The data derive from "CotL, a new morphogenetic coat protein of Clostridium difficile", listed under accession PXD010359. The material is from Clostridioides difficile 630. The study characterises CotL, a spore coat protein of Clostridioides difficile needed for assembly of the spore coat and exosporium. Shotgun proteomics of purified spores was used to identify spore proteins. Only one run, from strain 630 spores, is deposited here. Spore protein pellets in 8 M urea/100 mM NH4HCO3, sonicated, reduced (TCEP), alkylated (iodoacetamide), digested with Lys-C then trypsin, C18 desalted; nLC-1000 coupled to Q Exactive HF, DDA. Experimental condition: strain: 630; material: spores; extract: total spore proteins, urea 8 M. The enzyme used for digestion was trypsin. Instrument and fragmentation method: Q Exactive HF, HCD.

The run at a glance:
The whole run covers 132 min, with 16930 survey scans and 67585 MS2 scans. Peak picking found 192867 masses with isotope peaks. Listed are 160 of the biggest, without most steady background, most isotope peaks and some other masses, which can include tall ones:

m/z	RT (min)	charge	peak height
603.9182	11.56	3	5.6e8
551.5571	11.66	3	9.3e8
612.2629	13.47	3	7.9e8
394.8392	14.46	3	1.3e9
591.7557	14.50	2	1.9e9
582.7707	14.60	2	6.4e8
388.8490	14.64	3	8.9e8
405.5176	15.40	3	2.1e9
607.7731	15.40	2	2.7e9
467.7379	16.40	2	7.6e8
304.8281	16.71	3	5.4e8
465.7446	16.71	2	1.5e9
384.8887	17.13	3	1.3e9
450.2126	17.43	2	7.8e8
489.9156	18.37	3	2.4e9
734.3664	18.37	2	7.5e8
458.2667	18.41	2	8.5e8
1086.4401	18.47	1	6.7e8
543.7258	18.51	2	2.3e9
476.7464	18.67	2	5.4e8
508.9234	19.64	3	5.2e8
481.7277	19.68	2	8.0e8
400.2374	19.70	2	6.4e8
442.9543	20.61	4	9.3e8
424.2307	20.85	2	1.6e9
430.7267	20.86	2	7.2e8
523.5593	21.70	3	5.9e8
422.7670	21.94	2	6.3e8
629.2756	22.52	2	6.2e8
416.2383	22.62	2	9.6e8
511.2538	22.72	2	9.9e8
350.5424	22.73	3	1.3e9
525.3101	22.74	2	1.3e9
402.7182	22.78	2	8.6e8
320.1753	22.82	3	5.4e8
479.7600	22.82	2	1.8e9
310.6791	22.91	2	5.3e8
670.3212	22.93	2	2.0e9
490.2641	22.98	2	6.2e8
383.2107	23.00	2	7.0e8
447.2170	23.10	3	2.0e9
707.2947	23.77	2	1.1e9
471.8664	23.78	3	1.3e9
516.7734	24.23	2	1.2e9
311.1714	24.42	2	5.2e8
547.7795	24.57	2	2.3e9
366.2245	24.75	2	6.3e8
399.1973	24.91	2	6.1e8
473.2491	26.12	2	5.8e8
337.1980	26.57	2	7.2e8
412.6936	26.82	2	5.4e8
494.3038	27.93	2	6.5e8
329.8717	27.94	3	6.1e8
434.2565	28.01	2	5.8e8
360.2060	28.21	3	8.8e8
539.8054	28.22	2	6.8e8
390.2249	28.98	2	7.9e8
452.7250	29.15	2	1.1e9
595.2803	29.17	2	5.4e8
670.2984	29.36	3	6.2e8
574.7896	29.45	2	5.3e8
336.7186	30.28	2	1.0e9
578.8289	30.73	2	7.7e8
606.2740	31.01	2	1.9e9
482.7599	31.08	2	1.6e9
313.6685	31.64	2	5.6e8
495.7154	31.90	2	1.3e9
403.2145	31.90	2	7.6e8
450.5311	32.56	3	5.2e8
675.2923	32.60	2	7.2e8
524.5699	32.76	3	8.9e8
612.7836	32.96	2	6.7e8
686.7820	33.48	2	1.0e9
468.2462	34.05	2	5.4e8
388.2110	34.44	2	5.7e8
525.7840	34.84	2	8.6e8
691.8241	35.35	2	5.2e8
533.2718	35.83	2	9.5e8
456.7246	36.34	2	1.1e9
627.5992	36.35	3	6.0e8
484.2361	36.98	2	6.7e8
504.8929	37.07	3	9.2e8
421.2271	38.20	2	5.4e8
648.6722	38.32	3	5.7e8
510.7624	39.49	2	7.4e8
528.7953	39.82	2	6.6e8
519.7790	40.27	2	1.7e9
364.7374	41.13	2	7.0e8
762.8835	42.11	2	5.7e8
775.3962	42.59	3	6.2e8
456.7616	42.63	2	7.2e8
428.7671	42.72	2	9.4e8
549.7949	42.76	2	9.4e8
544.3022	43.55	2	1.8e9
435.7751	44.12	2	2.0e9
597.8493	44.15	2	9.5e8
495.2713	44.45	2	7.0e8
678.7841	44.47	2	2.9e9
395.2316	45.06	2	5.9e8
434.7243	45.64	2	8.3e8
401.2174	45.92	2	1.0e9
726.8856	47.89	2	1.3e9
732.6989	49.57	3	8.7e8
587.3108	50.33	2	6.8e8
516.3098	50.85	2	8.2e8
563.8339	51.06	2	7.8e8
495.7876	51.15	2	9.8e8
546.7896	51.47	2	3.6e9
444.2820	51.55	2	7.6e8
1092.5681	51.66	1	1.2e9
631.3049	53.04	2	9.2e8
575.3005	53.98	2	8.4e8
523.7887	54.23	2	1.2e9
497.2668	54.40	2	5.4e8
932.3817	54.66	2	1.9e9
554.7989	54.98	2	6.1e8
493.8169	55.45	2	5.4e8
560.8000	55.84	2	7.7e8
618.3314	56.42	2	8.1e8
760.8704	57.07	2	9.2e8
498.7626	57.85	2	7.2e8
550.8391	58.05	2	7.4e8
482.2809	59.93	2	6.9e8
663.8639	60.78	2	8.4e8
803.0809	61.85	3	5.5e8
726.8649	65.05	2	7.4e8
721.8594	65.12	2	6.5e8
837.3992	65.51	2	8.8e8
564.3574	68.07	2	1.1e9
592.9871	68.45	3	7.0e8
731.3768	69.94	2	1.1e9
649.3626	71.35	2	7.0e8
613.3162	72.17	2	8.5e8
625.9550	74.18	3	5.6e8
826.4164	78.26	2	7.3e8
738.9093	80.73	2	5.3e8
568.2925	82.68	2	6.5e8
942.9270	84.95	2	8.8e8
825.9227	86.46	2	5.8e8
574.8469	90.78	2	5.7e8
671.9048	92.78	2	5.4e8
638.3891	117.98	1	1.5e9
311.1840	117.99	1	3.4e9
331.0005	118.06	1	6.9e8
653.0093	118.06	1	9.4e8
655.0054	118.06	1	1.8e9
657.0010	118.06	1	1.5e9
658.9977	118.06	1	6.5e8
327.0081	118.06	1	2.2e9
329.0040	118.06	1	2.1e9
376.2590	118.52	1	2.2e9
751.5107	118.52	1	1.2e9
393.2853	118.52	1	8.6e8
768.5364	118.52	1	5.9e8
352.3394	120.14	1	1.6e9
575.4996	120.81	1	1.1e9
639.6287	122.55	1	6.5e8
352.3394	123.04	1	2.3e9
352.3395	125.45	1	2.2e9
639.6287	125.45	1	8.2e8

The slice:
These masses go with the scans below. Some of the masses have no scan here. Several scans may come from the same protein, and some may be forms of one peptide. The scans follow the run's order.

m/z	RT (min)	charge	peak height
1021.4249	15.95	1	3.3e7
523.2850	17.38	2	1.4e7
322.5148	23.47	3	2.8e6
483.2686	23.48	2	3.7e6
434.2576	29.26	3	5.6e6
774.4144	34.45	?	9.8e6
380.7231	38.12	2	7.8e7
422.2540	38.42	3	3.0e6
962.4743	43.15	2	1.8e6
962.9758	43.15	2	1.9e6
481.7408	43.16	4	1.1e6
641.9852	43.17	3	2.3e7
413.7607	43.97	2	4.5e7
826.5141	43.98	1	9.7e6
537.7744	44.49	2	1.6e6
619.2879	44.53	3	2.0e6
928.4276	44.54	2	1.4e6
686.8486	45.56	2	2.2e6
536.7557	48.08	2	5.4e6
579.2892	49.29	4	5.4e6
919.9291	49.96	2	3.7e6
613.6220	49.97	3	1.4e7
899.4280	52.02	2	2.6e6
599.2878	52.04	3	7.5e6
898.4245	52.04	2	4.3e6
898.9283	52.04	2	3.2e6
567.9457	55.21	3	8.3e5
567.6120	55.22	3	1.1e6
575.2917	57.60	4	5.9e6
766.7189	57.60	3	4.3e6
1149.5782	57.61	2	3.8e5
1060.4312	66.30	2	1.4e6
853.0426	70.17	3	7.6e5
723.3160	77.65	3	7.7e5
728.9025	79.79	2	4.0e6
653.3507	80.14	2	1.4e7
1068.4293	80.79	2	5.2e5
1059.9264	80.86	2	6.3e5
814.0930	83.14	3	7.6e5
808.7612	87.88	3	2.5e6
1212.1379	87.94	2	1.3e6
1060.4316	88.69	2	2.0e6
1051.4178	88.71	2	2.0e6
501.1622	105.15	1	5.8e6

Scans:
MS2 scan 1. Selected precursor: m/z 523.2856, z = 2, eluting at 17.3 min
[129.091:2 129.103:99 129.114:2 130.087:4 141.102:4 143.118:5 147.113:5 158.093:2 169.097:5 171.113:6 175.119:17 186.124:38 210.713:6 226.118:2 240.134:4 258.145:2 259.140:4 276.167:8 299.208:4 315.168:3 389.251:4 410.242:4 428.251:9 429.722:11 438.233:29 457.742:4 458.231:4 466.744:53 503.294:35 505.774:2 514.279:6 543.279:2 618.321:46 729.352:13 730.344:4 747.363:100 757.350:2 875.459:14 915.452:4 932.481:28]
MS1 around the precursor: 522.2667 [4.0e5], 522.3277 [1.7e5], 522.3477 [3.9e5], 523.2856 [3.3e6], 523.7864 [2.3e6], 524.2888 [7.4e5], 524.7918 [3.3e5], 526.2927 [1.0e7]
Candidates:
#1 LGKEDNLTR (high)
Fragment annotation: 129.114: immonium R, 143.118: a2, 158.093: y1-NH3, 171.113: b2, 175.119: y1, 186.124: int(GK), 240.134: int(KE-H2O), 258.145: int(KE), 259.140: y2-NH3, 276.167: y2, 299.208: b3, 315.168: int(GKE), 389.251: y3, 410.242: b4-H2O, 428.251: b4, 429.722: y7-NH3++, 438.233: y7++, 457.742: y8-H2O++, 458.231: y8-NH3++, 466.744: y8++, 503.294: y4, 514.279: precursor-H2O++, 543.279: b5, 618.321: y5, 729.352: y6-H2O, 730.344: y6-NH3, 747.363: y6, 875.459: y7, 915.452: y8-NH3, 932.481: y8

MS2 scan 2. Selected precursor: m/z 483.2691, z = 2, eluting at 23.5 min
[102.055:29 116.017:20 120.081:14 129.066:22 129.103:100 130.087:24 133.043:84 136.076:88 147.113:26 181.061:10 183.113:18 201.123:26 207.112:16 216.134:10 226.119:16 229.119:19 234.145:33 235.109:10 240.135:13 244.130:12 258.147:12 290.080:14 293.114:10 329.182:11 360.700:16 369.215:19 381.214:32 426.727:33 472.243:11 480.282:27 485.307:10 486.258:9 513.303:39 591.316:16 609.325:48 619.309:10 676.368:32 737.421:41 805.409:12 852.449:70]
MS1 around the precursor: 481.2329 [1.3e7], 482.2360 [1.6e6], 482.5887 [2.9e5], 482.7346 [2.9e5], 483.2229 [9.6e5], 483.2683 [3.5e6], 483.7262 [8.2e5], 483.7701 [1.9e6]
Candidates:
#1 IDKEVFSK (high)
Fragment annotation: 102.055: immonium E, 120.081: immonium F, 129.103: y1-H2O, 130.087: y1-NH3, 147.113: y1, 201.123: a2, 207.112: int(FS-CO), 216.134: y2-H2O, 229.119: b2, 234.145: y2, 235.109: int(FS), 240.135: int(KE-H2O), 244.130: int(DK), 258.147: int(KE), 360.700: y6-NH3++, 369.215: y6++, 381.214: y3, 426.727: y7++, 472.243: int(DKEV), 480.282: y4, 486.258: b4, 591.316: y5-H2O, 609.325: y5, 737.421: y6, 852.449: y7

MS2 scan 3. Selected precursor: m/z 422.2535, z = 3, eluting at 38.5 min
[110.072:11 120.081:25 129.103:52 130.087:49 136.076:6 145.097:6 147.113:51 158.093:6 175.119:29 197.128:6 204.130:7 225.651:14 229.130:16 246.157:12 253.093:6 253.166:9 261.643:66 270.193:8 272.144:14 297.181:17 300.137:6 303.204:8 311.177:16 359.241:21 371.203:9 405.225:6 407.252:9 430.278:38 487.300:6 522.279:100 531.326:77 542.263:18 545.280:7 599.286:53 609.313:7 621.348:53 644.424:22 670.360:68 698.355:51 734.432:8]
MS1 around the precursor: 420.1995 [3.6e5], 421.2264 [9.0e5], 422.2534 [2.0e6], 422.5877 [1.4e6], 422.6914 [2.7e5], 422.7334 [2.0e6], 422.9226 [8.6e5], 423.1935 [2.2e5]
Candidates:
#1 LRHDVLTAIAR (high)
Fragment annotation: 110.072: immonium H, 158.093: y1-NH3, 175.119: y1, 204.130: b3++, 229.130: y2-NH3, 246.157: y2, 253.093: int(HD), 253.166: b2-NH3, 261.643: b4++, 270.193: b2, 311.177: b5++, 359.241: y3, 407.252: b3, 430.278: y4, 522.279: b4, 531.326: y5, 621.348: b5, 734.432: b6

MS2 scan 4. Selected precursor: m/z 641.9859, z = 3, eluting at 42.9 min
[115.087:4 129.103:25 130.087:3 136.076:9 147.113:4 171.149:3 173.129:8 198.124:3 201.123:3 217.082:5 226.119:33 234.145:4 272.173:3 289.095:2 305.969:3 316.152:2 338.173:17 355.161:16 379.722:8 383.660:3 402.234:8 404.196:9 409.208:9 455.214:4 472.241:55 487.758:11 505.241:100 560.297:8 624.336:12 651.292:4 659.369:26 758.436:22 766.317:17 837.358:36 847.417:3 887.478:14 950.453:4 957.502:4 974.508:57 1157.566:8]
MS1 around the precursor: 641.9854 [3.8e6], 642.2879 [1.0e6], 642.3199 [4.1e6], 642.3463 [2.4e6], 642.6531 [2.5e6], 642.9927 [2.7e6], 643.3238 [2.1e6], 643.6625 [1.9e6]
Candidates:
#1 KAC[+57.0215]QYDAISEVVRPC[+57.0215]K (high)
Fragment annotation: 129.103: y1-H2O, 130.087: y1-NH3, 136.076: immonium Y, 147.113: y1, 173.129: int(IS-CO), 201.123: int(IS), 217.082: int(SE), 289.095: int(C[+57.0215]Q), 316.152: int(SEV), 379.722: y6++, 383.660: b6++, 404.196: y3, 487.758: y8++, 560.297: y4, 651.292: b5, 659.369: y5, 758.436: y6, 766.317: b6, 837.358: b7, 887.478: y7, 974.508: y8

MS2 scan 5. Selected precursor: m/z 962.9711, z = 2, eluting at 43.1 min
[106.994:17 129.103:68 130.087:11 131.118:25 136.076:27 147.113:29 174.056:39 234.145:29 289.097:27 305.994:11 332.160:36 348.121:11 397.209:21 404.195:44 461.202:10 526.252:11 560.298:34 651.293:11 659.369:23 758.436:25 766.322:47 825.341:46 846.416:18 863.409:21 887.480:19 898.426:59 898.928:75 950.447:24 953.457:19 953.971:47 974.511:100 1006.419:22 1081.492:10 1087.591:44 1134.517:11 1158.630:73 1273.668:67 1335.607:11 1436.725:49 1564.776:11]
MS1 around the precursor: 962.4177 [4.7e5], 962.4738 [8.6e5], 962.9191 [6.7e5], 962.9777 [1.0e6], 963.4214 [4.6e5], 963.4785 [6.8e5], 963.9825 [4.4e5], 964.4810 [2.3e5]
Candidates:
#1 KAC[+57.0215]QYDAISEVVRPC[+57.0215]K selected as M+1 (high)
Fragment annotation: 129.103: y1-H2O, 130.087: y1-NH3, 136.076: immonium Y, 147.113: y1, 289.097: int(C[+57.0215]Q), 404.195: y3, 560.298: y4, 651.293: b5, 659.369: y5, 758.436: y6, 766.322: b6, 887.480: y7, 898.426: y15++, 898.928: y15++ 13C, 950.447: b8, 953.457: precursor-H2O++, 953.971: precursor-NH3++, 974.511: y8, 1087.591: y9, 1158.630: y10, 1273.668: y11, 1436.725: y12, 1564.776: y13

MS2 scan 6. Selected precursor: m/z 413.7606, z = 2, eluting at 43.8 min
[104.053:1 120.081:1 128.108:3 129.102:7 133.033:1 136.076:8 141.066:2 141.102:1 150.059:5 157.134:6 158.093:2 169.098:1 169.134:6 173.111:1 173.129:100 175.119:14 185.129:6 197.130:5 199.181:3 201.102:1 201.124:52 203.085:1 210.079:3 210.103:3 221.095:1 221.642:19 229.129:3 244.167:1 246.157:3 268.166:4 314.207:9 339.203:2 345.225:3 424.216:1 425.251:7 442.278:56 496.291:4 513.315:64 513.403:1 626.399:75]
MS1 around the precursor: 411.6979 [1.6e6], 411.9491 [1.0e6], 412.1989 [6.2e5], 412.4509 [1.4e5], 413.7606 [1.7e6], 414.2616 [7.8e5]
Candidates:
#1 SLIAPVAR (high)
Fragment annotation: 141.102: int(AP-CO), 157.134: int(IA-CO), 158.093: y1-NH3, 169.098: int(AP), 169.134: int(PV-CO), 173.129: a2, 175.119: y1, 185.129: int(IA), 197.130: int(PV), 201.124: b2, 221.642: y4++, 229.129: y2-NH3, 246.157: y2, 268.166: int(APV), 314.207: b3, 339.203: int(APVA), 345.225: y3, 425.251: y4-NH3, 442.278: y4, 496.291: y5-NH3, 513.315: y5, 626.399: y6

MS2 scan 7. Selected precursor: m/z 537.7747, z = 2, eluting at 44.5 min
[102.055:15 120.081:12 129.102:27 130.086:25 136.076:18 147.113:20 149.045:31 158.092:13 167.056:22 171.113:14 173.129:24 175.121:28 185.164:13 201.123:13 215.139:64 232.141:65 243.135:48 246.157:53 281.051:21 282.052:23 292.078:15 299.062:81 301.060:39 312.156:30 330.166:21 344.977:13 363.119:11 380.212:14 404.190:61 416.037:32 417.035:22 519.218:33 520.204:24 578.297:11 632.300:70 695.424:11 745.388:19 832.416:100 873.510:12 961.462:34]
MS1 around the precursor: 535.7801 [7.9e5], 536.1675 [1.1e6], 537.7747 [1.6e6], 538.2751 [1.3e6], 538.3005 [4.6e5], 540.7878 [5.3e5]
Candidates:
#1 IESILDGN[+0.9840]GR (high)
Fragment annotation: 102.055: immonium E, 158.092: y1-NH3, 173.129: int(SI-CO), 175.121: y1, 201.123: int(SI), 215.139: a2, 232.141: y2, 243.135: b2, 312.156: b3-H2O, 330.166: b3, 404.190: y4, 519.218: y5, 632.300: y6, 745.388: y7, 832.416: y8, 961.462: y9

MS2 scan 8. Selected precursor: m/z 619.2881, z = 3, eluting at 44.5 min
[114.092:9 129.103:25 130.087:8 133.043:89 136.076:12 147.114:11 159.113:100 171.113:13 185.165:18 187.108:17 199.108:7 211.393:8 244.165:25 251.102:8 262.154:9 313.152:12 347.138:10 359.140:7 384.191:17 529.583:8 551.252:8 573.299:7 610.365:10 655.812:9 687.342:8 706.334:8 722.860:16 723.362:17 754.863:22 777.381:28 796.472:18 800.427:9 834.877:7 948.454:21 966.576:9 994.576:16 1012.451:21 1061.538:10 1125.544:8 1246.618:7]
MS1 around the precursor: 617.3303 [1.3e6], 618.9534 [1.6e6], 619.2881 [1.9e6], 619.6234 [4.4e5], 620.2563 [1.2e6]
Candidates:
#1 SVC[+57.0215]PTNALGFDRENM[+15.9949]K selected as M+1 (fairly high)
Fragment annotation: 129.103: y1-H2O, 130.087: y1-NH3, 133.043: immonium C(cam), 147.114: y1, 159.113: a2, 187.108: b2, 313.152: int(PTN), 347.138: b3, 359.140: int(C[+57.0215]PT), 384.191: int(PTNA), 655.812: y11++, 706.334: y12++, 722.860: y13-CH4SO++, 723.362: y13-CH4SO++ 13C, 754.863: y13++, 834.877: y14++, 948.454: y8-CH4SO, 1012.451: y8, 1061.538: y9-CH4SO, 1125.544: y9, 1246.618: y11-CH4SO

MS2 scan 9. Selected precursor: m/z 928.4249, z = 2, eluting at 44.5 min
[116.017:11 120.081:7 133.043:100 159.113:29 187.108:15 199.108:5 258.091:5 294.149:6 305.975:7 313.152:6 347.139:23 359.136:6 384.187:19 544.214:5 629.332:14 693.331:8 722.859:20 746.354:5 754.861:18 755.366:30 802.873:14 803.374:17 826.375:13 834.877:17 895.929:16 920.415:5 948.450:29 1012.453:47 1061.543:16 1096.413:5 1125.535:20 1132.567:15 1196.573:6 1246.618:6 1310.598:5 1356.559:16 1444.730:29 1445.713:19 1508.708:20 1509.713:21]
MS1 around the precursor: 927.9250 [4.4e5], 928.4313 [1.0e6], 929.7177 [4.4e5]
Candidates:
#1 SVC[+57.0215]PTNALGFDRENM[+15.9949]K selected as M+1 (high)
Fragment annotation: 120.081: immonium F, 133.043: immonium C(cam), 159.113: a2, 187.108: b2, 294.149: y2, 313.152: int(PTN), 347.139: b3, 359.136: int(C[+57.0215]PT), 384.187: int(PTNA), 629.332: y5-CH4SO, 693.331: y5, 722.859: y13-CH4SO++, 746.354: y13-NH3++, 754.861: y13++, 755.366: y13++ 13C, 802.873: y14-CH4SO++, 803.374: y14-CH4SO++ 13C, 826.375: b8-NH3, 834.877: y14++, 895.929: precursor-CH4SO++, 948.450: y8-CH4SO, 1012.453: y8, 1061.543: y9-CH4SO, 1125.535: y9, 1132.567: y10-CH4SO, 1196.573: y10, 1246.618: y11-CH4SO, 1508.708: y13, 1509.713: y13 13C

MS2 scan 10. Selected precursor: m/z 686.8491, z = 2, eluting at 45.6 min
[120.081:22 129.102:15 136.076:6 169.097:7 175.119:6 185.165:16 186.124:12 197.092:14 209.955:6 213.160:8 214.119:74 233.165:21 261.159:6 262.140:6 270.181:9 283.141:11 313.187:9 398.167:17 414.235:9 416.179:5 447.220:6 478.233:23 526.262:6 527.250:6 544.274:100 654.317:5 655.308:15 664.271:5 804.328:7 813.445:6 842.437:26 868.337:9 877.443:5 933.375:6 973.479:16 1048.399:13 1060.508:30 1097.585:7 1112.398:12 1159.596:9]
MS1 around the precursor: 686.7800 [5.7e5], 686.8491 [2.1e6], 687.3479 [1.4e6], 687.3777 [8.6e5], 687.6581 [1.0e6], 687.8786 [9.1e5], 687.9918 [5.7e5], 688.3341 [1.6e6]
Candidates:
#1 VNVSMGLQPGQDK (high)
Fragment annotation: 129.102: y1-H2O, 186.124: a2, 197.092: b2-NH3, 214.119: b2, 262.140: y2, 283.141: int(QPG), 313.187: b3, 398.167: int(PGQD), 447.220: y4, 478.233: y9-H2O++, 526.262: y5-H2O, 527.250: y5-NH3, 544.274: y5, 654.317: y6-H2O, 655.308: y6-NH3, 842.437: y8, 973.479: y9, 1060.508: y10

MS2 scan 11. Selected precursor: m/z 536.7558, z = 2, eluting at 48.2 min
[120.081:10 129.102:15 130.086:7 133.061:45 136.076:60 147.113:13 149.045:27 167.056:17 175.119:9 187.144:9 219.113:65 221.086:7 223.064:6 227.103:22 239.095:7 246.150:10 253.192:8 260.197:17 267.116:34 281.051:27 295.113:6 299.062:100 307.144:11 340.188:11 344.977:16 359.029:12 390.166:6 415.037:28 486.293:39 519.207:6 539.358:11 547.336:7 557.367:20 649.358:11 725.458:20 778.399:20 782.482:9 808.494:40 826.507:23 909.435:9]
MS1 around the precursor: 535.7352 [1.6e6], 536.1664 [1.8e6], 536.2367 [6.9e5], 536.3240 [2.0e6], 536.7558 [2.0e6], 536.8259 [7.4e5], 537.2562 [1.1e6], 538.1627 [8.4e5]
Candidates:
#1 YMEYPEIK (high)
Fragment annotation: 129.102: y1-H2O, 130.086: y1-NH3, 136.076: immonium Y, 147.113: y1, 260.197: y2, 267.116: a2, 295.113: b2, 340.188: int(PEI), 390.166: int(EYP), 486.293: y4, 519.207: int(EYPE), 649.358: y5, 778.399: y6, 909.435: y7

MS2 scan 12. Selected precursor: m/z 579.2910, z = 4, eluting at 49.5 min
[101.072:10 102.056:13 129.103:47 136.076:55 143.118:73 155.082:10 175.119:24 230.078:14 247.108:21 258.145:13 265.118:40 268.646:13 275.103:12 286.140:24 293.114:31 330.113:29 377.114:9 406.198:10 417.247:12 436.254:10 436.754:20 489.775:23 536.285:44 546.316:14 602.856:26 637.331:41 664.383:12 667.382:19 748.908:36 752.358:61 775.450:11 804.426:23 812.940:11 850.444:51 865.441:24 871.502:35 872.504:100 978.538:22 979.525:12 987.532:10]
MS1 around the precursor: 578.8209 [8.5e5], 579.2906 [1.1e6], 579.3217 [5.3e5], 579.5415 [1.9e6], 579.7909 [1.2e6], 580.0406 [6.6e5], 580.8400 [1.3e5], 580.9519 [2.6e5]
Candidates:
#1 EAM[+15.9949]DNIQYEIIKGEKPTYR (high)
Fragment annotation: 101.072: immonium Q, 102.056: a1, 136.076: immonium Y, 175.119: y1, 230.078: int(DN), 247.108: int(TY-H2O), 258.145: int(EK), 265.118: int(TY), 268.646: y4++, 275.103: int(YE-H2O), 293.114: int(YE), 330.113: b3-H2O, 377.114: int(M[+15.9949]DN), 406.198: int(YEI), 489.775: y8++, 536.285: y4, 546.316: y9++, 602.856: y10++, 664.383: y5, 667.382: y11++, 748.908: y12++, 752.358: b13-H2O++, 804.426: y13-NH3++, 812.940: y13++, 850.444: y7, 978.538: y8

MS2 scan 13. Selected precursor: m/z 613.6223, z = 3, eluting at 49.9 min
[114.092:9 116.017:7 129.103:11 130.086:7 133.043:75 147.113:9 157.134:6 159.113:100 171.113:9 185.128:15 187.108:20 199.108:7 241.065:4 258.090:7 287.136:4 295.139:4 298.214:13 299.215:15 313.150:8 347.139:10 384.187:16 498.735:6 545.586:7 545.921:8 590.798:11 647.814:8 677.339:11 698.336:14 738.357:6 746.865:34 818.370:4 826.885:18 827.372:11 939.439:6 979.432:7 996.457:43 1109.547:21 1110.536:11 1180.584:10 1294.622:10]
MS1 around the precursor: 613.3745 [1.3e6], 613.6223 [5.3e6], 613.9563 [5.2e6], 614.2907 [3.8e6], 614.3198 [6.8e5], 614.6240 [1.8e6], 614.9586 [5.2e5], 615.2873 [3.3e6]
Candidates:
#1 SVC[+57.0215]PTNALGFDRENMK (high)
Fragment annotation: 129.103: y1-H2O, 130.086: y1-NH3, 133.043: immonium C(cam), 147.113: y1, 157.134: int(AL-CO), 159.113: a2, 171.113: int(LG), 185.128: int(AL), 187.108: b2, 199.108: int(PT), 258.090: int(C[+57.0215]P), 287.136: int(TNA), 295.139: int(PTN-H2O), 313.150: int(PTN), 347.139: b3, 384.187: int(PTNA), 498.735: y8++, 590.798: y10++, 647.814: y11++, 677.339: y5, 698.336: y12++, 738.357: y13-NH3++, 746.865: y13++, 818.370: y14-NH3++, 826.885: y14++, 939.439: y7, 979.432: y8-NH3, 996.457: y8, 1109.547: y9, 1180.584: y10, 1294.622: y11

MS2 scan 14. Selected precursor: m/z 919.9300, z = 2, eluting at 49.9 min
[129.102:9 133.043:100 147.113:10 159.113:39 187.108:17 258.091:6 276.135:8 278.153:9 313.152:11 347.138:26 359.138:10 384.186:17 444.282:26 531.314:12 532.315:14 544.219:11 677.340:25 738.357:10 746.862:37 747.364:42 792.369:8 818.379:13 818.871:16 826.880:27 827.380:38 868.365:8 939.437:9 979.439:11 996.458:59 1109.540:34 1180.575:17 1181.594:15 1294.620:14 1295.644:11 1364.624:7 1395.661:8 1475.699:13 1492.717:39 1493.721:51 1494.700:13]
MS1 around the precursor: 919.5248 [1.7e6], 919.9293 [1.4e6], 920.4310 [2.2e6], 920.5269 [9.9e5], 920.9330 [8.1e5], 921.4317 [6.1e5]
Same neutral mass as scan 13, in a different charge state and at about the same time. The peaks in common include that scan's y5, y7, y8, y9, y10, y11, y13++ and y14++.
Candidates:
#1 SVC[+57.0215]PTNALGFDRENMK (high)
Fragment annotation: 129.102: y1-H2O, 133.043: immonium C(cam), 147.113: y1, 159.113: a2, 187.108: b2, 258.091: int(C[+57.0215]P), 278.153: y2, 313.152: int(PTN), 347.138: b3, 359.138: int(C[+57.0215]PT), 384.186: int(PTNA), 677.340: y5, 738.357: y13-NH3++, 746.862: y13++, 747.364: y13++ 13C, 792.369: y6, 826.880: y14++, 827.380: y14++ 13C, 939.437: y7, 979.439: y8-NH3, 996.458: y8, 1109.540: y9, 1180.575: y10, 1294.620: y11, 1395.661: y12, 1475.699: y13-NH3, 1492.717: y13, 1493.721: y13 13C

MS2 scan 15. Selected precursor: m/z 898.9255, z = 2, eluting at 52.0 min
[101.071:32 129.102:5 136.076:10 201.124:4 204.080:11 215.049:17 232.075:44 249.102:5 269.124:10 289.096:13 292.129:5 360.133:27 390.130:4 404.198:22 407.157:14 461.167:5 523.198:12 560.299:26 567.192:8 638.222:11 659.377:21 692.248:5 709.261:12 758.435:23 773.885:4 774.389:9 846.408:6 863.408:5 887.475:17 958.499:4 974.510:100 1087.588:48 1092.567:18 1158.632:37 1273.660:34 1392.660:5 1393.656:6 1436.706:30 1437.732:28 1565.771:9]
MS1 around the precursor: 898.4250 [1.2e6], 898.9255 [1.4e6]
Candidates:
#1 AC[+57.0215]QYDAISEVVRPC[+57.0215]K selected as M+1 (high)
Fragment annotation: 101.071: immonium Q, 129.102: y1-H2O, 136.076: immonium Y, 201.124: int(IS), 204.080: a2, 232.075: b2, 289.096: int(C[+57.0215]Q), 292.129: int(QY), 360.133: b3, 404.198: y3, 407.157: int(QYD), 523.198: b4, 560.299: y4, 638.222: b5, 709.261: b6, 758.435: y6, 773.885: y13-H2O++, 774.389: y13-NH3++, 887.475: y7, 974.510: y8, 1087.588: y9, 1158.632: y10, 1273.660: y11, 1392.660: b12, 1393.656: b12 13C

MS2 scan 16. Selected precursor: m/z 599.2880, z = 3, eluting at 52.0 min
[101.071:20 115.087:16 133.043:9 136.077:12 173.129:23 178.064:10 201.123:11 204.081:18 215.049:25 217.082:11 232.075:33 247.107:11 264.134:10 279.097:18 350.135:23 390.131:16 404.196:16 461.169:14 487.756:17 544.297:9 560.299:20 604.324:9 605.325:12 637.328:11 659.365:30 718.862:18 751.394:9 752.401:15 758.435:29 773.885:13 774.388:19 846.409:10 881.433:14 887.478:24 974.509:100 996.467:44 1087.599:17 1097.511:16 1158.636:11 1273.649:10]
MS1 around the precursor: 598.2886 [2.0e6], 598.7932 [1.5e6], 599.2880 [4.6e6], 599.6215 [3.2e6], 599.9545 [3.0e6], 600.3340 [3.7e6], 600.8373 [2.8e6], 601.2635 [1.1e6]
Against scan 4, the neutral mass is about 128.09 Da lighter. Shared peaks include that scan's y3, y4, y5, y6, y7, y8 and y8++.
Candidates:
#1 AC[+57.0215]QYDAISEVVRPC[+57.0215]K (high)
Fragment annotation: 101.071: immonium Q, 133.043: immonium C(cam), 136.077: immonium Y, 173.129: int(IS-CO), 201.123: int(IS), 204.081: a2, 217.082: int(SE), 232.075: b2, 279.097: int(YD), 350.135: int(YDA), 404.196: y3, 487.756: y8++, 544.297: y9++, 560.299: y4, 637.328: y11++, 659.365: y5, 718.862: y12++, 758.435: y6, 773.885: y13-H2O++, 774.388: y13-NH3++, 887.478: y7, 974.509: y8, 1087.599: y9, 1158.636: y10, 1273.649: y11

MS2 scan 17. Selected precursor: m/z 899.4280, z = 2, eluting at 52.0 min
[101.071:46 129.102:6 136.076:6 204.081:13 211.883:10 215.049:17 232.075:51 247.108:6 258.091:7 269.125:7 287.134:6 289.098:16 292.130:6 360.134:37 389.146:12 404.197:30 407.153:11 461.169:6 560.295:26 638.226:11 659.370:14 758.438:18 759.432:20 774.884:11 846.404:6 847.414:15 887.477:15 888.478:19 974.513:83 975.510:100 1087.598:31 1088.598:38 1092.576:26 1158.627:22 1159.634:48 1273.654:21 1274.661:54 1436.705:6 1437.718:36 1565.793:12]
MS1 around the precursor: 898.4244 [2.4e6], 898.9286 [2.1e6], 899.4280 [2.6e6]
Candidates:
#1 AC[+57.0215]QYDAISEVVRPC[+57.0215]K selected as M+2 (high)
Fragment annotation: 101.071: immonium Q, 129.102: y1-H2O, 136.076: immonium Y, 204.081: a2, 232.075: b2, 258.091: int(PC[+57.0215]), 289.098: int(C[+57.0215]Q), 292.130: int(QY), 360.134: b3, 404.197: y3, 560.295: y4, 638.226: b5, 659.370: y5, 758.438: y6, 887.477: y7, 888.478: y7 13C, 974.513: y8, 975.510: y8 13C, 1087.598: y9, 1088.598: y9 13C, 1158.627: y10, 1159.634: y10 13C, 1273.654: y11, 1274.661: y11 13C, 1436.705: y12, 1437.718: y12 13C

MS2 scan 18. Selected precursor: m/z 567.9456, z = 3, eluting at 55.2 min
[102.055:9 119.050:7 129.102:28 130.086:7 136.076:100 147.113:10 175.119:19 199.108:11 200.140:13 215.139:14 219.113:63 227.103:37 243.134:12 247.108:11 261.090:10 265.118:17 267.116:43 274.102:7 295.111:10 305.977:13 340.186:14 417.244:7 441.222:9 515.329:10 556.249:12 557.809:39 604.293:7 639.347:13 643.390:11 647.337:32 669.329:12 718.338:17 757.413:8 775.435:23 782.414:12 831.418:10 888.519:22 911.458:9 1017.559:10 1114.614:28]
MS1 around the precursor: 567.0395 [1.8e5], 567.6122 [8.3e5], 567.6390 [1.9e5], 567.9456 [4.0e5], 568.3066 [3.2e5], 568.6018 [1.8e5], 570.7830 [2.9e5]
Candidates:
#1 YMEYPEIKTEIER selected as M+1 (high)
Fragment annotation: 102.055: immonium E, 136.076: immonium Y, 175.119: y1, 199.108: int(PE-CO), 215.139: int(EI-CO), 227.103: int(PE), 243.134: int(EI), 261.090: int(ME), 267.116: a2, 295.111: b2, 340.186: int(PEI), 417.244: y3, 557.809: y9++, 639.347: y10++, 647.337: y5, 757.413: y6-H2O, 775.435: y6, 888.519: y7, 1017.559: y8, 1114.614: y9

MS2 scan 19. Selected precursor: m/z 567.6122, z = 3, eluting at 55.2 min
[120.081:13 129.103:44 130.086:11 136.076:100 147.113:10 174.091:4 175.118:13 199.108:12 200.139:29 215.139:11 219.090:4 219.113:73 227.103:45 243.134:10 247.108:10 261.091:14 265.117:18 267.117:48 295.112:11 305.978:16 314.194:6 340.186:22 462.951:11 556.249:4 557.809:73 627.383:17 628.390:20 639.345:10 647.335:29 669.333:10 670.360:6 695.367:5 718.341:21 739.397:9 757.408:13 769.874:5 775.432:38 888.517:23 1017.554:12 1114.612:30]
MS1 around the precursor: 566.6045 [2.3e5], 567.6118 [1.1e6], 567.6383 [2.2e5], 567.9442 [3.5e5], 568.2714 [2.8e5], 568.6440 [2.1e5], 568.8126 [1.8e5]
Compared with scan 11, this peptide measures about 628.32 Da heavier. The peaks in common include that scan's b2. Shifted by that mass: scan 11's y1 to 775.432 (y6 here), y2 to 888.517 (y7 here), y4 to 1114.612 (y9 here).
Candidates:
#1 YMEYPEIKTEIER (high)
Fragment annotation: 136.076: immonium Y, 175.118: y1, 199.108: int(PE-CO), 215.139: int(EI-CO), 227.103: int(PE), 243.134: int(EI), 261.091: int(ME), 267.117: a2, 295.112: b2, 340.186: int(PEI), 557.809: y9++, 639.345: y10++, 647.335: y5, 775.432: y6, 888.517: y7, 1017.554: y8, 1114.612: y9

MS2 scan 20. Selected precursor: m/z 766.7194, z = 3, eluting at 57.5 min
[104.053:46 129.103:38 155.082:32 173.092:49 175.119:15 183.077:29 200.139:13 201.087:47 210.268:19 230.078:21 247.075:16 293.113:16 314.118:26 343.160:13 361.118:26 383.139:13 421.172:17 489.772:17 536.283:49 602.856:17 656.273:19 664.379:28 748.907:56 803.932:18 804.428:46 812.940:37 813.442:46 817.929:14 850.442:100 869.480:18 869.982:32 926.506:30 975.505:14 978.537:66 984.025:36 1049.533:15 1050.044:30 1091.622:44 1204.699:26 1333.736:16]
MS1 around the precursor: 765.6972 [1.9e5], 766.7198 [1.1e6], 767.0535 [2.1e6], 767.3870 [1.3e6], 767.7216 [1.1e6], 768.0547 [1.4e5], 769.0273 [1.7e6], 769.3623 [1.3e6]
Relative to scan 12, this peptide measures about 16.00 Da lighter. Recurring here: that scan's y4, y5, y7, y8, y8++, y10++, y12++ and y13++.
Candidates:
#1 EAMDNIQYEIIKGEKPTYR (high)
Fragment annotation: 104.053: immonium M, 173.092: a2, 175.119: y1, 183.077: b2-H2O, 201.087: b2, 230.078: int(DN), 247.075: int(MD), 293.113: int(YE), 314.118: b3-H2O, 343.160: int(DNI), 361.118: int(MDN), 421.172: int(QYE), 489.772: y8++, 536.283: y4, 602.856: y10++, 656.273: b6-H2O, 664.379: y5, 748.907: y12++, 803.932: y13-H2O++, 804.428: y13-NH3++, 812.940: y13++, 813.442: y13++ 13C, 850.442: y7, 869.480: y14++, 869.982: y14++ 13C, 926.506: y15++, 975.505: y16-NH3++, 978.537: y8, 1049.533: y17++, 1050.044: y17++ 13C, 1091.622: y9, 1204.699: y10, 1333.736: y11

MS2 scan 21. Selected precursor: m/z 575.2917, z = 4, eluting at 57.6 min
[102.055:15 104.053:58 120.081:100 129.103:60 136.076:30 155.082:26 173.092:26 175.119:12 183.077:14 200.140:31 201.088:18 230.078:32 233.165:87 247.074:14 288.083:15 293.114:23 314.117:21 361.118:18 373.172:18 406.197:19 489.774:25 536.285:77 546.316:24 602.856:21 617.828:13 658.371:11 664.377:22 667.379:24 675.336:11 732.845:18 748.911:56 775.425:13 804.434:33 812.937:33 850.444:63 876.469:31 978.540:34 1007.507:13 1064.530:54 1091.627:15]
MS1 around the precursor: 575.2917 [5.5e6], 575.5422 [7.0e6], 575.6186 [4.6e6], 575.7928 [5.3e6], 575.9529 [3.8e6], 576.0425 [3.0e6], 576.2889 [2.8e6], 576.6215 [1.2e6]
The same neutral mass as scan 20, at another charge and at about the same time. The peaks in common include that scan's y5, y7, y8, y8++, y9, y10++, y12++ and y13++.
Candidates:
#1 EAMDNIQYEIIKGEKPTYR (high)
Fragment annotation: 102.055: a1, 104.053: immonium M, 136.076: immonium Y, 173.092: a2, 175.119: y1, 183.077: b2-H2O, 201.088: b2, 230.078: int(DN), 247.074: int(MD), 293.114: int(YE), 314.117: b3-H2O, 361.118: int(MDN), 406.197: int(YEI), 489.774: y8++, 536.285: y4, 546.316: y9++, 602.856: y10++, 658.371: y11-H2O++, 664.377: y5, 667.379: y11++, 748.911: y12++, 804.434: y13-NH3++, 812.937: y13++, 850.444: y7, 978.540: y8, 1091.627: y9

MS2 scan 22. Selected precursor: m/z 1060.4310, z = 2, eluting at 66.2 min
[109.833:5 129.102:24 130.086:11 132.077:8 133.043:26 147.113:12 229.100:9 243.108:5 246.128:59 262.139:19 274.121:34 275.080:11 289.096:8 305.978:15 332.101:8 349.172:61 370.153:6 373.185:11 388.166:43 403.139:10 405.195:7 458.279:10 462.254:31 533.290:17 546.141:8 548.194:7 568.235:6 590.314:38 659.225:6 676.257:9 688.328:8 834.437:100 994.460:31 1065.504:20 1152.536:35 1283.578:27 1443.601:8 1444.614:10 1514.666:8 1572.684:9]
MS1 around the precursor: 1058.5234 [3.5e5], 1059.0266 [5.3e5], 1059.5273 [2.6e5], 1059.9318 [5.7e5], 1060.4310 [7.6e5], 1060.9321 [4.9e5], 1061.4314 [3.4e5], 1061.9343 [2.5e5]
Candidates:
#1 C[+57.0215]LNC[+57.0215]GAC[+57.0215]MSAC[+57.0215]PFGAISDK selected as M+1 (medium)
#2 C[+57.0215]INC[+57.0215]GAC[+57.0215]MSAC[+57.0215]PFGAISDK selected as M+1 (very low)
Mass alone cannot separate the I and L versions.
Fragment annotation (top candidate): 129.102: y1-H2O, 130.086: y1-NH3, 133.043: a1, 147.113: y1, 246.128: a2, 262.139: y2, 274.121: b2, 275.080: int(NC[+57.0215]), 289.096: int(C[+57.0215]GA), 332.101: int(NC[+57.0215]G), 349.172: y3, 370.153: b3-H2O, 373.185: int(PFGA), 388.166: b3, 403.139: int(NC[+57.0215]GA), 462.254: y4, 533.290: y5, 548.194: b4, 590.314: y6, 659.225: b6-NH3, 676.257: b6, 834.437: y8, 994.460: y9, 1065.504: y10, 1152.536: y11, 1283.578: y12, 1443.601: y13, 1444.614: y13 13C, 1514.666: y14

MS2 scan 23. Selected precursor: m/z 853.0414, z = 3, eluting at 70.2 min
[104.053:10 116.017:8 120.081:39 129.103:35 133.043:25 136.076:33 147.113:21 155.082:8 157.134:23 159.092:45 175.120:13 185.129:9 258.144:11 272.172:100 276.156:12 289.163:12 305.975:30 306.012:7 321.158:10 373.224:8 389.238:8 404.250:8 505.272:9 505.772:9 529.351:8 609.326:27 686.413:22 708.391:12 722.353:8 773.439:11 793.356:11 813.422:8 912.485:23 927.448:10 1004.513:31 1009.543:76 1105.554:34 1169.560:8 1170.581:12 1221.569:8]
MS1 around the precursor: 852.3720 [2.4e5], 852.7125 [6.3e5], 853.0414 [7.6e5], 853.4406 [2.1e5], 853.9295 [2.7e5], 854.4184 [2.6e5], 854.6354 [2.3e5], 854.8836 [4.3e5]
Candidates:
#1 MEKGEAFMTNSC[+57.0215]C[+57.0215]PGFVGYIEK selected as M+2 (fairly high)
Fragment annotation: 104.053: immonium M, 120.081: immonium F, 129.103: y1-H2O, 133.043: immonium C(cam), 136.076: immonium Y, 147.113: y1, 258.144: y2-H2O, 276.156: y2, 389.238: y3, 505.272: y9++, 505.772: y9++ 13C, 609.326: y5, 708.391: y6, 793.356: b7, 912.485: y8, 1009.543: y9, 1169.560: y10

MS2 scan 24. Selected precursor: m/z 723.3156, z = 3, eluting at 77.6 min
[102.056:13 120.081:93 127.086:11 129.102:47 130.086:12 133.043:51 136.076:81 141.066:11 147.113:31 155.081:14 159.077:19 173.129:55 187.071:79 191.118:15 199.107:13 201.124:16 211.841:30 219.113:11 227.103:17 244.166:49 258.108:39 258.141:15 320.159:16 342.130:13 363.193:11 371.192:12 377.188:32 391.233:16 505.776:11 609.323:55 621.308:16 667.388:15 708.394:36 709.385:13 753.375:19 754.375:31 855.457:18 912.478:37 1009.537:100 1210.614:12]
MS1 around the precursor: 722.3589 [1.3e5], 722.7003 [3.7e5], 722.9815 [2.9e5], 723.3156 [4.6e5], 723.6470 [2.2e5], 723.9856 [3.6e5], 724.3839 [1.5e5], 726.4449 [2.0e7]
Candidates:
#1 GEAFMTNSC[+57.0215]C[+57.0215]PGFVGYIEK selected as M+1 (fairly high)
Fragment annotation: 102.056: immonium E, 120.081: immonium F, 127.086: int(PG-CO), 129.102: y1-H2O, 130.086: y1-NH3, 133.043: immonium C(cam), 136.076: immonium Y, 147.113: y1, 155.081: int(PG), 159.077: a2, 187.071: b2, 191.118: int(AF-CO), 219.113: int(AF), 258.108: b3, 258.141: y2-H2O, 320.159: int(VGY), 609.323: y5, 708.394: y6, 855.457: y7, 912.478: y8, 1009.537: y9

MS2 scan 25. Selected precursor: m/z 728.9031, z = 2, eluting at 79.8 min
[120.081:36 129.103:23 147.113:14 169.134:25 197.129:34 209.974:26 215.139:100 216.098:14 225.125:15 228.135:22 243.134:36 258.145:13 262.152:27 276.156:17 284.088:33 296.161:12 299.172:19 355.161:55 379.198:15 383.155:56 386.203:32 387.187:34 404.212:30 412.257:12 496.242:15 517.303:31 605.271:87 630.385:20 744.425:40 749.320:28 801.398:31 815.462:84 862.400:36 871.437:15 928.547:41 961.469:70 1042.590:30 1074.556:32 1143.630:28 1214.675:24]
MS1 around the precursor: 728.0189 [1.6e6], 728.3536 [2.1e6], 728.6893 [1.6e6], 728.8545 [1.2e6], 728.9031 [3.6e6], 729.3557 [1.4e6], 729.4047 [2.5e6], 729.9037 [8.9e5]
Candidates:
#1 ELATNLANLIQEK (high)
Fragment annotation: 129.103: y1-H2O, 147.113: y1, 215.139: a2, 216.098: int(TN), 225.125: b2-H2O, 228.135: int(NL), 243.134: b2, 258.145: y2-H2O, 276.156: y2, 296.161: b3-H2O, 299.172: int(NLA), 386.203: y3-H2O, 387.187: y3-NH3, 404.212: y3, 412.257: int(LANL), 517.303: y4, 630.385: y5, 744.425: y6, 815.462: y7, 928.547: y8, 1042.590: y9, 1143.630: y10, 1214.675: y11

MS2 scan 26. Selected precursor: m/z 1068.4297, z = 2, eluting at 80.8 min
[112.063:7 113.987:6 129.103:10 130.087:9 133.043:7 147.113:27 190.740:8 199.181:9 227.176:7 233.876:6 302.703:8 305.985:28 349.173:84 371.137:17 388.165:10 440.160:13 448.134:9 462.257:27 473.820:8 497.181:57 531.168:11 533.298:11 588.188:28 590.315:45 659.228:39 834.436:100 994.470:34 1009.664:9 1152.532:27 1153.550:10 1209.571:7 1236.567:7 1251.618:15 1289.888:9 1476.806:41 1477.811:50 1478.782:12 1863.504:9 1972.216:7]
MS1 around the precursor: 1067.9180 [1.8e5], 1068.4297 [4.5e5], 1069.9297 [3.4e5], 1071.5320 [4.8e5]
Candidates:
#1 C[+57.0215]LNC[+57.0215]GAC[+57.0215]M[+15.9949]SAC[+57.0215]PFGAISDK selected as M+1 (medium)
#2 C[+57.0215]INC[+57.0215]GAC[+57.0215]M[+15.9949]SAC[+57.0215]PFGAISDK selected as M+1 (very low)
Mass alone cannot separate the I and L versions.
Fragment annotation (top candidate): 129.103: y1-H2O, 130.087: y1-NH3, 133.043: a1, 147.113: y1, 349.173: y3, 371.137: b3-NH3, 388.165: b3, 462.257: y4, 531.168: b4-NH3, 533.298: y5, 588.188: b5-NH3, 590.315: y6, 659.228: b6-NH3, 834.436: y8, 994.470: y9, 1152.532: y11

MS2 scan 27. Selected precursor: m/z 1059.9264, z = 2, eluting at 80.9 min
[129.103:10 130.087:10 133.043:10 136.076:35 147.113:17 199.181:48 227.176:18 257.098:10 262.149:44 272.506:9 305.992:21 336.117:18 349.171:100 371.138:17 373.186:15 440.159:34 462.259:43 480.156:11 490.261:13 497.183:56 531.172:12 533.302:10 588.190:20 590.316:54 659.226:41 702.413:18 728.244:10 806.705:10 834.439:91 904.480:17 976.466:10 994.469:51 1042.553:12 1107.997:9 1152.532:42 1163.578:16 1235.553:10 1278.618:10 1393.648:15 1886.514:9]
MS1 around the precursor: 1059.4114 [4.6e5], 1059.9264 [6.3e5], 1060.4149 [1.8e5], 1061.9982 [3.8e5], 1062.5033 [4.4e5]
Candidates:
#1 C[+57.0215]LNC[+57.0215]GAC[+57.0215]MSAC[+57.0215]PFGAISDK (low)
#2 C[+57.0215]INC[+57.0215]GAC[+57.0215]MSAC[+57.0215]PFGAISDK (low)
Mass alone cannot separate the I and L versions.
Fragment annotation (top candidate): 129.103: y1-H2O, 130.087: y1-NH3, 133.043: a1, 147.113: y1, 349.171: y3, 371.138: b3-NH3, 373.186: int(PFGA), 462.259: y4, 531.172: b4-NH3, 533.302: y5, 588.190: b5-NH3, 590.316: y6, 659.226: b6-NH3, 834.439: y8, 976.466: y9-H2O, 994.469: y9, 1152.532: y11

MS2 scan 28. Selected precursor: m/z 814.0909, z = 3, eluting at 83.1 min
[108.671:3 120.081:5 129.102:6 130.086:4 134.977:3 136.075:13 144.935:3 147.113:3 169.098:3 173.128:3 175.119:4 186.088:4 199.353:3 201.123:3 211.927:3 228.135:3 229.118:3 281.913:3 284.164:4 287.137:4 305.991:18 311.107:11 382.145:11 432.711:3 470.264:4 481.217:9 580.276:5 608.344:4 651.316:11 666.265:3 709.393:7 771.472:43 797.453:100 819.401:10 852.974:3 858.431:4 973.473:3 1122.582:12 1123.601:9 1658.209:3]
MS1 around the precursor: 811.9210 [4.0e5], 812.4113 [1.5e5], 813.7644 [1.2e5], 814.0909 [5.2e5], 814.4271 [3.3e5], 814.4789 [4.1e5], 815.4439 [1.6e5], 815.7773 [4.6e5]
Candidates:
#1 M[+15.9949]YAVVAPAITGQVEANVTYGQIK selected as M+1 (fairly high)
Fragment annotation: 129.102: y1-H2O, 130.086: y1-NH3, 136.075: immonium Y, 147.113: y1, 287.137: int(TGQ), 311.107: b2, 382.145: b3, 481.217: b4, 580.276: b5, 608.344: y5, 651.316: b6, 709.393: y6, 819.401: b8, 1122.582: y10

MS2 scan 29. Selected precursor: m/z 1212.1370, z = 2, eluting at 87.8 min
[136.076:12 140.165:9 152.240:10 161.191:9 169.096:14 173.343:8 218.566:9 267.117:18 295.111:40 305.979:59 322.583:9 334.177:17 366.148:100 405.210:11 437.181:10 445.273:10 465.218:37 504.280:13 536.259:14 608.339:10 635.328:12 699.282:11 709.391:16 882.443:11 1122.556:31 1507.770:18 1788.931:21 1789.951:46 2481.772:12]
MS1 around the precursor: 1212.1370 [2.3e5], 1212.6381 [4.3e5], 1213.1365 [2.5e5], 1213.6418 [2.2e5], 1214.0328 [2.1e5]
Candidates:
#1 MYAVVAPAITGQVEANVTYGQIK (fairly high)
Fragment annotation: 136.076: immonium Y, 169.096: int(AP), 267.117: a2, 295.111: b2, 334.177: int(YAV), 366.148: b3, 445.273: y4, 465.218: b4, 608.339: y5, 635.328: b6, 709.391: y6, 1507.770: y14, 1788.931: y17

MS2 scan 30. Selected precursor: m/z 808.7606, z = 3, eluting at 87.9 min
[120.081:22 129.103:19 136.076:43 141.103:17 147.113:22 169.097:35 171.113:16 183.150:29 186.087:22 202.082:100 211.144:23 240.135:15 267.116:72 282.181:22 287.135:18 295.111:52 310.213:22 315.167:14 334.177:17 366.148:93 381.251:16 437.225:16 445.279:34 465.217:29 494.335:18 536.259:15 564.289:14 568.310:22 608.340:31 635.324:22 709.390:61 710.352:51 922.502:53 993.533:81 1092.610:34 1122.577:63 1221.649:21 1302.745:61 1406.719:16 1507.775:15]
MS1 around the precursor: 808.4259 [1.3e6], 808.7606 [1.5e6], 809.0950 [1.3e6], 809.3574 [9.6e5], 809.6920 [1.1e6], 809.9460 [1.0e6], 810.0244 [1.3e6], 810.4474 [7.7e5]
Candidates:
#1 MYAVVAPAITGQVEANVTYGQIK selected as M+1 (high)
Fragment annotation: 129.103: y1-H2O, 136.076: immonium Y, 141.103: int(AP-CO), 147.113: y1, 169.097: int(AP), 171.113: int(AV), 186.087: int(GQ), 240.135: int(APA), 267.116: a2, 282.181: int(PAI), 287.135: int(TGQ), 295.111: b2, 315.167: int(NVT), 334.177: int(YAV), 366.148: b3, 437.225: a4, 445.279: y4, 465.217: b4, 564.289: b5, 568.310: int(PAITGQ), 608.340: y5, 635.324: b6, 709.390: y6, 922.502: y8, 993.533: y9, 1122.577: y10, 1221.649: y11, 1406.719: y13, 1507.775: y14

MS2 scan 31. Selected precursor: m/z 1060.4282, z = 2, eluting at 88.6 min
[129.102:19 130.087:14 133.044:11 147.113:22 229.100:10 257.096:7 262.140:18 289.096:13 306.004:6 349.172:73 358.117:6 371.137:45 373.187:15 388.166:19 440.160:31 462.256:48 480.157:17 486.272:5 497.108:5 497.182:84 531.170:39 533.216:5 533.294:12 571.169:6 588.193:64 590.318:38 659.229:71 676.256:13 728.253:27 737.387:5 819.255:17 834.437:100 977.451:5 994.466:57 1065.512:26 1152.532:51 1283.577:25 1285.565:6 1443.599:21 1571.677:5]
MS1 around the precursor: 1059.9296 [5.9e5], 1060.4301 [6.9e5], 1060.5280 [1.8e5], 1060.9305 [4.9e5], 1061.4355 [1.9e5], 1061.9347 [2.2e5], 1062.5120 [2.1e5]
Candidates:
#1 C[+57.0215]LNC[+57.0215]GAC[+57.0215]MSAC[+57.0215]PFGAISDK selected as M+1 (medium)
#2 C[+57.0215]INC[+57.0215]GAC[+57.0215]MSAC[+57.0215]PFGAISDK selected as M+1 (very low)
Mass alone cannot separate the I and L versions.
Fragment annotation (top candidate): 129.102: y1-H2O, 130.087: y1-NH3, 133.044: a1, 147.113: y1, 262.140: y2, 289.096: int(C[+57.0215]GA), 349.172: y3, 371.137: b3-NH3, 373.187: int(PFGA), 388.166: b3, 462.256: y4, 486.272: int(PFGAI), 531.170: b4-NH3, 533.294: y5, 588.193: b5-NH3, 590.318: y6, 659.229: b6-NH3, 676.256: b6, 737.387: y7, 819.255: b7-NH3, 834.437: y8, 977.451: y9-NH3, 994.466: y9, 1065.512: y10, 1152.532: y11, 1283.577: y12, 1443.599: y13, 1571.677: y15

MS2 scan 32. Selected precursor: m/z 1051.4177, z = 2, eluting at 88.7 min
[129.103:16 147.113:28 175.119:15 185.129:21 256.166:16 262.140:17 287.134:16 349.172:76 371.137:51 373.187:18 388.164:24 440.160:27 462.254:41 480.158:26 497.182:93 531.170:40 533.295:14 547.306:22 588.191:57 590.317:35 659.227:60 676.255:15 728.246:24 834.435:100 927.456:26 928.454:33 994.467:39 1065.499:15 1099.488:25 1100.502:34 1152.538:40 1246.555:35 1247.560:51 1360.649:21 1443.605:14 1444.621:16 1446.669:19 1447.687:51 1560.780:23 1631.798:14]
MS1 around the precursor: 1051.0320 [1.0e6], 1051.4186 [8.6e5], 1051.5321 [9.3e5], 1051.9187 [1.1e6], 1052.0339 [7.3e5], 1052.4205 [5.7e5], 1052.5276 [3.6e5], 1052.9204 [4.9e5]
Candidates:
#1 C[+39.9949]LNC[+57.0215]GAC[+57.0215]MSAC[+57.0215]PFGAISDK (low)
#2 C[+39.9949]INC[+57.0215]GAC[+57.0215]MSAC[+57.0215]PFGAISDK (very low)
Mass alone cannot separate the I and L versions.
Fragment annotation (top candidate): 129.103: y1-H2O, 147.113: y1, 185.129: int(AI), 262.140: y2, 349.172: y3, 371.137: b3, 373.187: int(PFGA), 388.164: int(LNC[+57.0215]), 462.254: y4, 531.170: b4, 533.295: y5, 588.191: b5, 590.317: y6, 659.227: b6, 834.435: y8, 994.467: y9, 1065.499: y10, 1152.538: y11, 1443.605: y13, 1444.621: y13 13C

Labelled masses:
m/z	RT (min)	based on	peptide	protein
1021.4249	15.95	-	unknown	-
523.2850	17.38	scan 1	LGKEDNLTR	Iron-dependent hydrogenase (Q18A87)
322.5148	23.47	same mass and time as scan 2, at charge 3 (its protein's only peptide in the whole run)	IDKEVFSK	L-cystine uptake protein TcyP (Q182M8) (rests on one peptide)
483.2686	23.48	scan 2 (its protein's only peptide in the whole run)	IDKEVFSK	L-cystine uptake protein TcyP (Q182M8) (rests on one peptide)
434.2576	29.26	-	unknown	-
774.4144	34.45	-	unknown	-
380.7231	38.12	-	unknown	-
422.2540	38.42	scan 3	LRHDVLTAIAR	Iron-dependent hydrogenase (Q18A87)
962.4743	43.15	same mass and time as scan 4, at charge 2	KAC[+57.0215]QYDAISEVVRPC[+57.0215]K	Iron-dependent hydrogenase (Q18A87)
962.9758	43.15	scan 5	KAC[+57.0215]QYDAISEVVRPC[+57.0215]K selected as M+1	Iron-dependent hydrogenase (Q18A87)
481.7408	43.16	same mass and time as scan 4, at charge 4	KAC[+57.0215]QYDAISEVVRPC[+57.0215]K	Iron-dependent hydrogenase (Q18A87)
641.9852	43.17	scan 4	KAC[+57.0215]QYDAISEVVRPC[+57.0215]K	Iron-dependent hydrogenase (Q18A87)
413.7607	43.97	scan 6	SLIAPVAR	Iron-dependent hydrogenase (Q18A87)
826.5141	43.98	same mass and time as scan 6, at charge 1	SLIAPVAR	Iron-dependent hydrogenase (Q18A87)
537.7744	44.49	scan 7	IESILDGN[+0.9840]GR	glmM
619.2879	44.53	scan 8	SVC[+57.0215]PTNALGFDRENM[+15.9949]K selected as M+1	Iron-dependent hydrogenase (Q18A87)
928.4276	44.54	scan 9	SVC[+57.0215]PTNALGFDRENM[+15.9949]K selected as M+1	Iron-dependent hydrogenase (Q18A87)
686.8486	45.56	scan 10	VNVSMGLQPGQDK	Iron-dependent hydrogenase (Q18A87)
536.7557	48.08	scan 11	YMEYPEIK	glmM
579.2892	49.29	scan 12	EAM[+15.9949]DNIQYEIIKGEKPTYR	Iron-dependent hydrogenase (Q18A87)
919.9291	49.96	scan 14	SVC[+57.0215]PTNALGFDRENMK	Iron-dependent hydrogenase (Q18A87)
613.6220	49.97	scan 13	SVC[+57.0215]PTNALGFDRENMK	Iron-dependent hydrogenase (Q18A87)
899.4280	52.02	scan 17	AC[+57.0215]QYDAISEVVRPC[+57.0215]K selected as M+2	Iron-dependent hydrogenase (Q18A87)
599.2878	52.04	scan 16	AC[+57.0215]QYDAISEVVRPC[+57.0215]K	Iron-dependent hydrogenase (Q18A87)
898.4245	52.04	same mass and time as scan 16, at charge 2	AC[+57.0215]QYDAISEVVRPC[+57.0215]K	Iron-dependent hydrogenase (Q18A87)
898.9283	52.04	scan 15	AC[+57.0215]QYDAISEVVRPC[+57.0215]K selected as M+1	Iron-dependent hydrogenase (Q18A87)
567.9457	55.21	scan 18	YMEYPEIKTEIER selected as M+1	glmM
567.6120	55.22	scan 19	YMEYPEIKTEIER	glmM
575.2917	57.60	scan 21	EAMDNIQYEIIKGEKPTYR	Iron-dependent hydrogenase (Q18A87)
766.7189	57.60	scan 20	EAMDNIQYEIIKGEKPTYR	Iron-dependent hydrogenase (Q18A87)
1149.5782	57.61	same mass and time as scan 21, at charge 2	EAMDNIQYEIIKGEKPTYR	Iron-dependent hydrogenase (Q18A87)
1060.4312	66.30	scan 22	C[+57.0215]LNC[+57.0215]GAC[+57.0215]MSAC[+57.0215]PFGAISDK selected as M+1 (I or L uncertain)	Iron-dependent hydrogenase (Q18A87)
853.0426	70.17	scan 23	MEKGEAFMTNSC[+57.0215]C[+57.0215]PGFVGYIEK selected as M+2	Iron-dependent hydrogenase (Q18A87)
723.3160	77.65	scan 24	GEAFMTNSC[+57.0215]C[+57.0215]PGFVGYIEK selected as M+1	Iron-dependent hydrogenase (Q18A87)
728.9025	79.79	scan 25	ELATNLANLIQEK	glmM
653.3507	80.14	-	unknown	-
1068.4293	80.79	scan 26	C[+57.0215]LNC[+57.0215]GAC[+57.0215]M[+15.9949]SAC[+57.0215]PFGAISDK selected as M+1 (I or L uncertain)	Iron-dependent hydrogenase (Q18A87)
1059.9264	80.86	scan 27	C[+57.0215]LNC[+57.0215]GAC[+57.0215]MSAC[+57.0215]PFGAISDK (I or L uncertain)	Iron-dependent hydrogenase (Q18A87)
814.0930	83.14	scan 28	M[+15.9949]YAVVAPAITGQVEANVTYGQIK selected as M+1	Iron-dependent hydrogenase (Q18A87)
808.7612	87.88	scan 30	MYAVVAPAITGQVEANVTYGQIK selected as M+1	Iron-dependent hydrogenase (Q18A87)
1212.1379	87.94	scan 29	MYAVVAPAITGQVEANVTYGQIK	Iron-dependent hydrogenase (Q18A87)
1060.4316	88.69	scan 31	C[+57.0215]LNC[+57.0215]GAC[+57.0215]MSAC[+57.0215]PFGAISDK selected as M+1 (I or L uncertain)	Iron-dependent hydrogenase (Q18A87)
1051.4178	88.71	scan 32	C[+39.9949]LNC[+57.0215]GAC[+57.0215]MSAC[+57.0215]PFGAISDK (uncertain)	Iron-dependent hydrogenase (Q18A87), if the peptide is right
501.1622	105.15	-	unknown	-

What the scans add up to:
- Scans 1, 3, 4, 5, 6, 8, 9, 10, 12, 13, 14, 15, 16, 17, 20, 21, 22, 23, 24, 26, 27, 28, 29, 30 and 31: 12 peptides of Iron-dependent hydrogenase (CD630_08930, Q18A87). These scans cover residues 11-49, 63-75, 150-181, 189-215, 223-245 and 278-299 of its 496 residues. Scan 32 may belong here too.
- Scans 7, 11, 18, 19 and 25: 4 peptides of Phosphoglucosamine mutase (glmM, Q18CL0). These scans cover residues 386-408 and 434-446 of its 448 residues.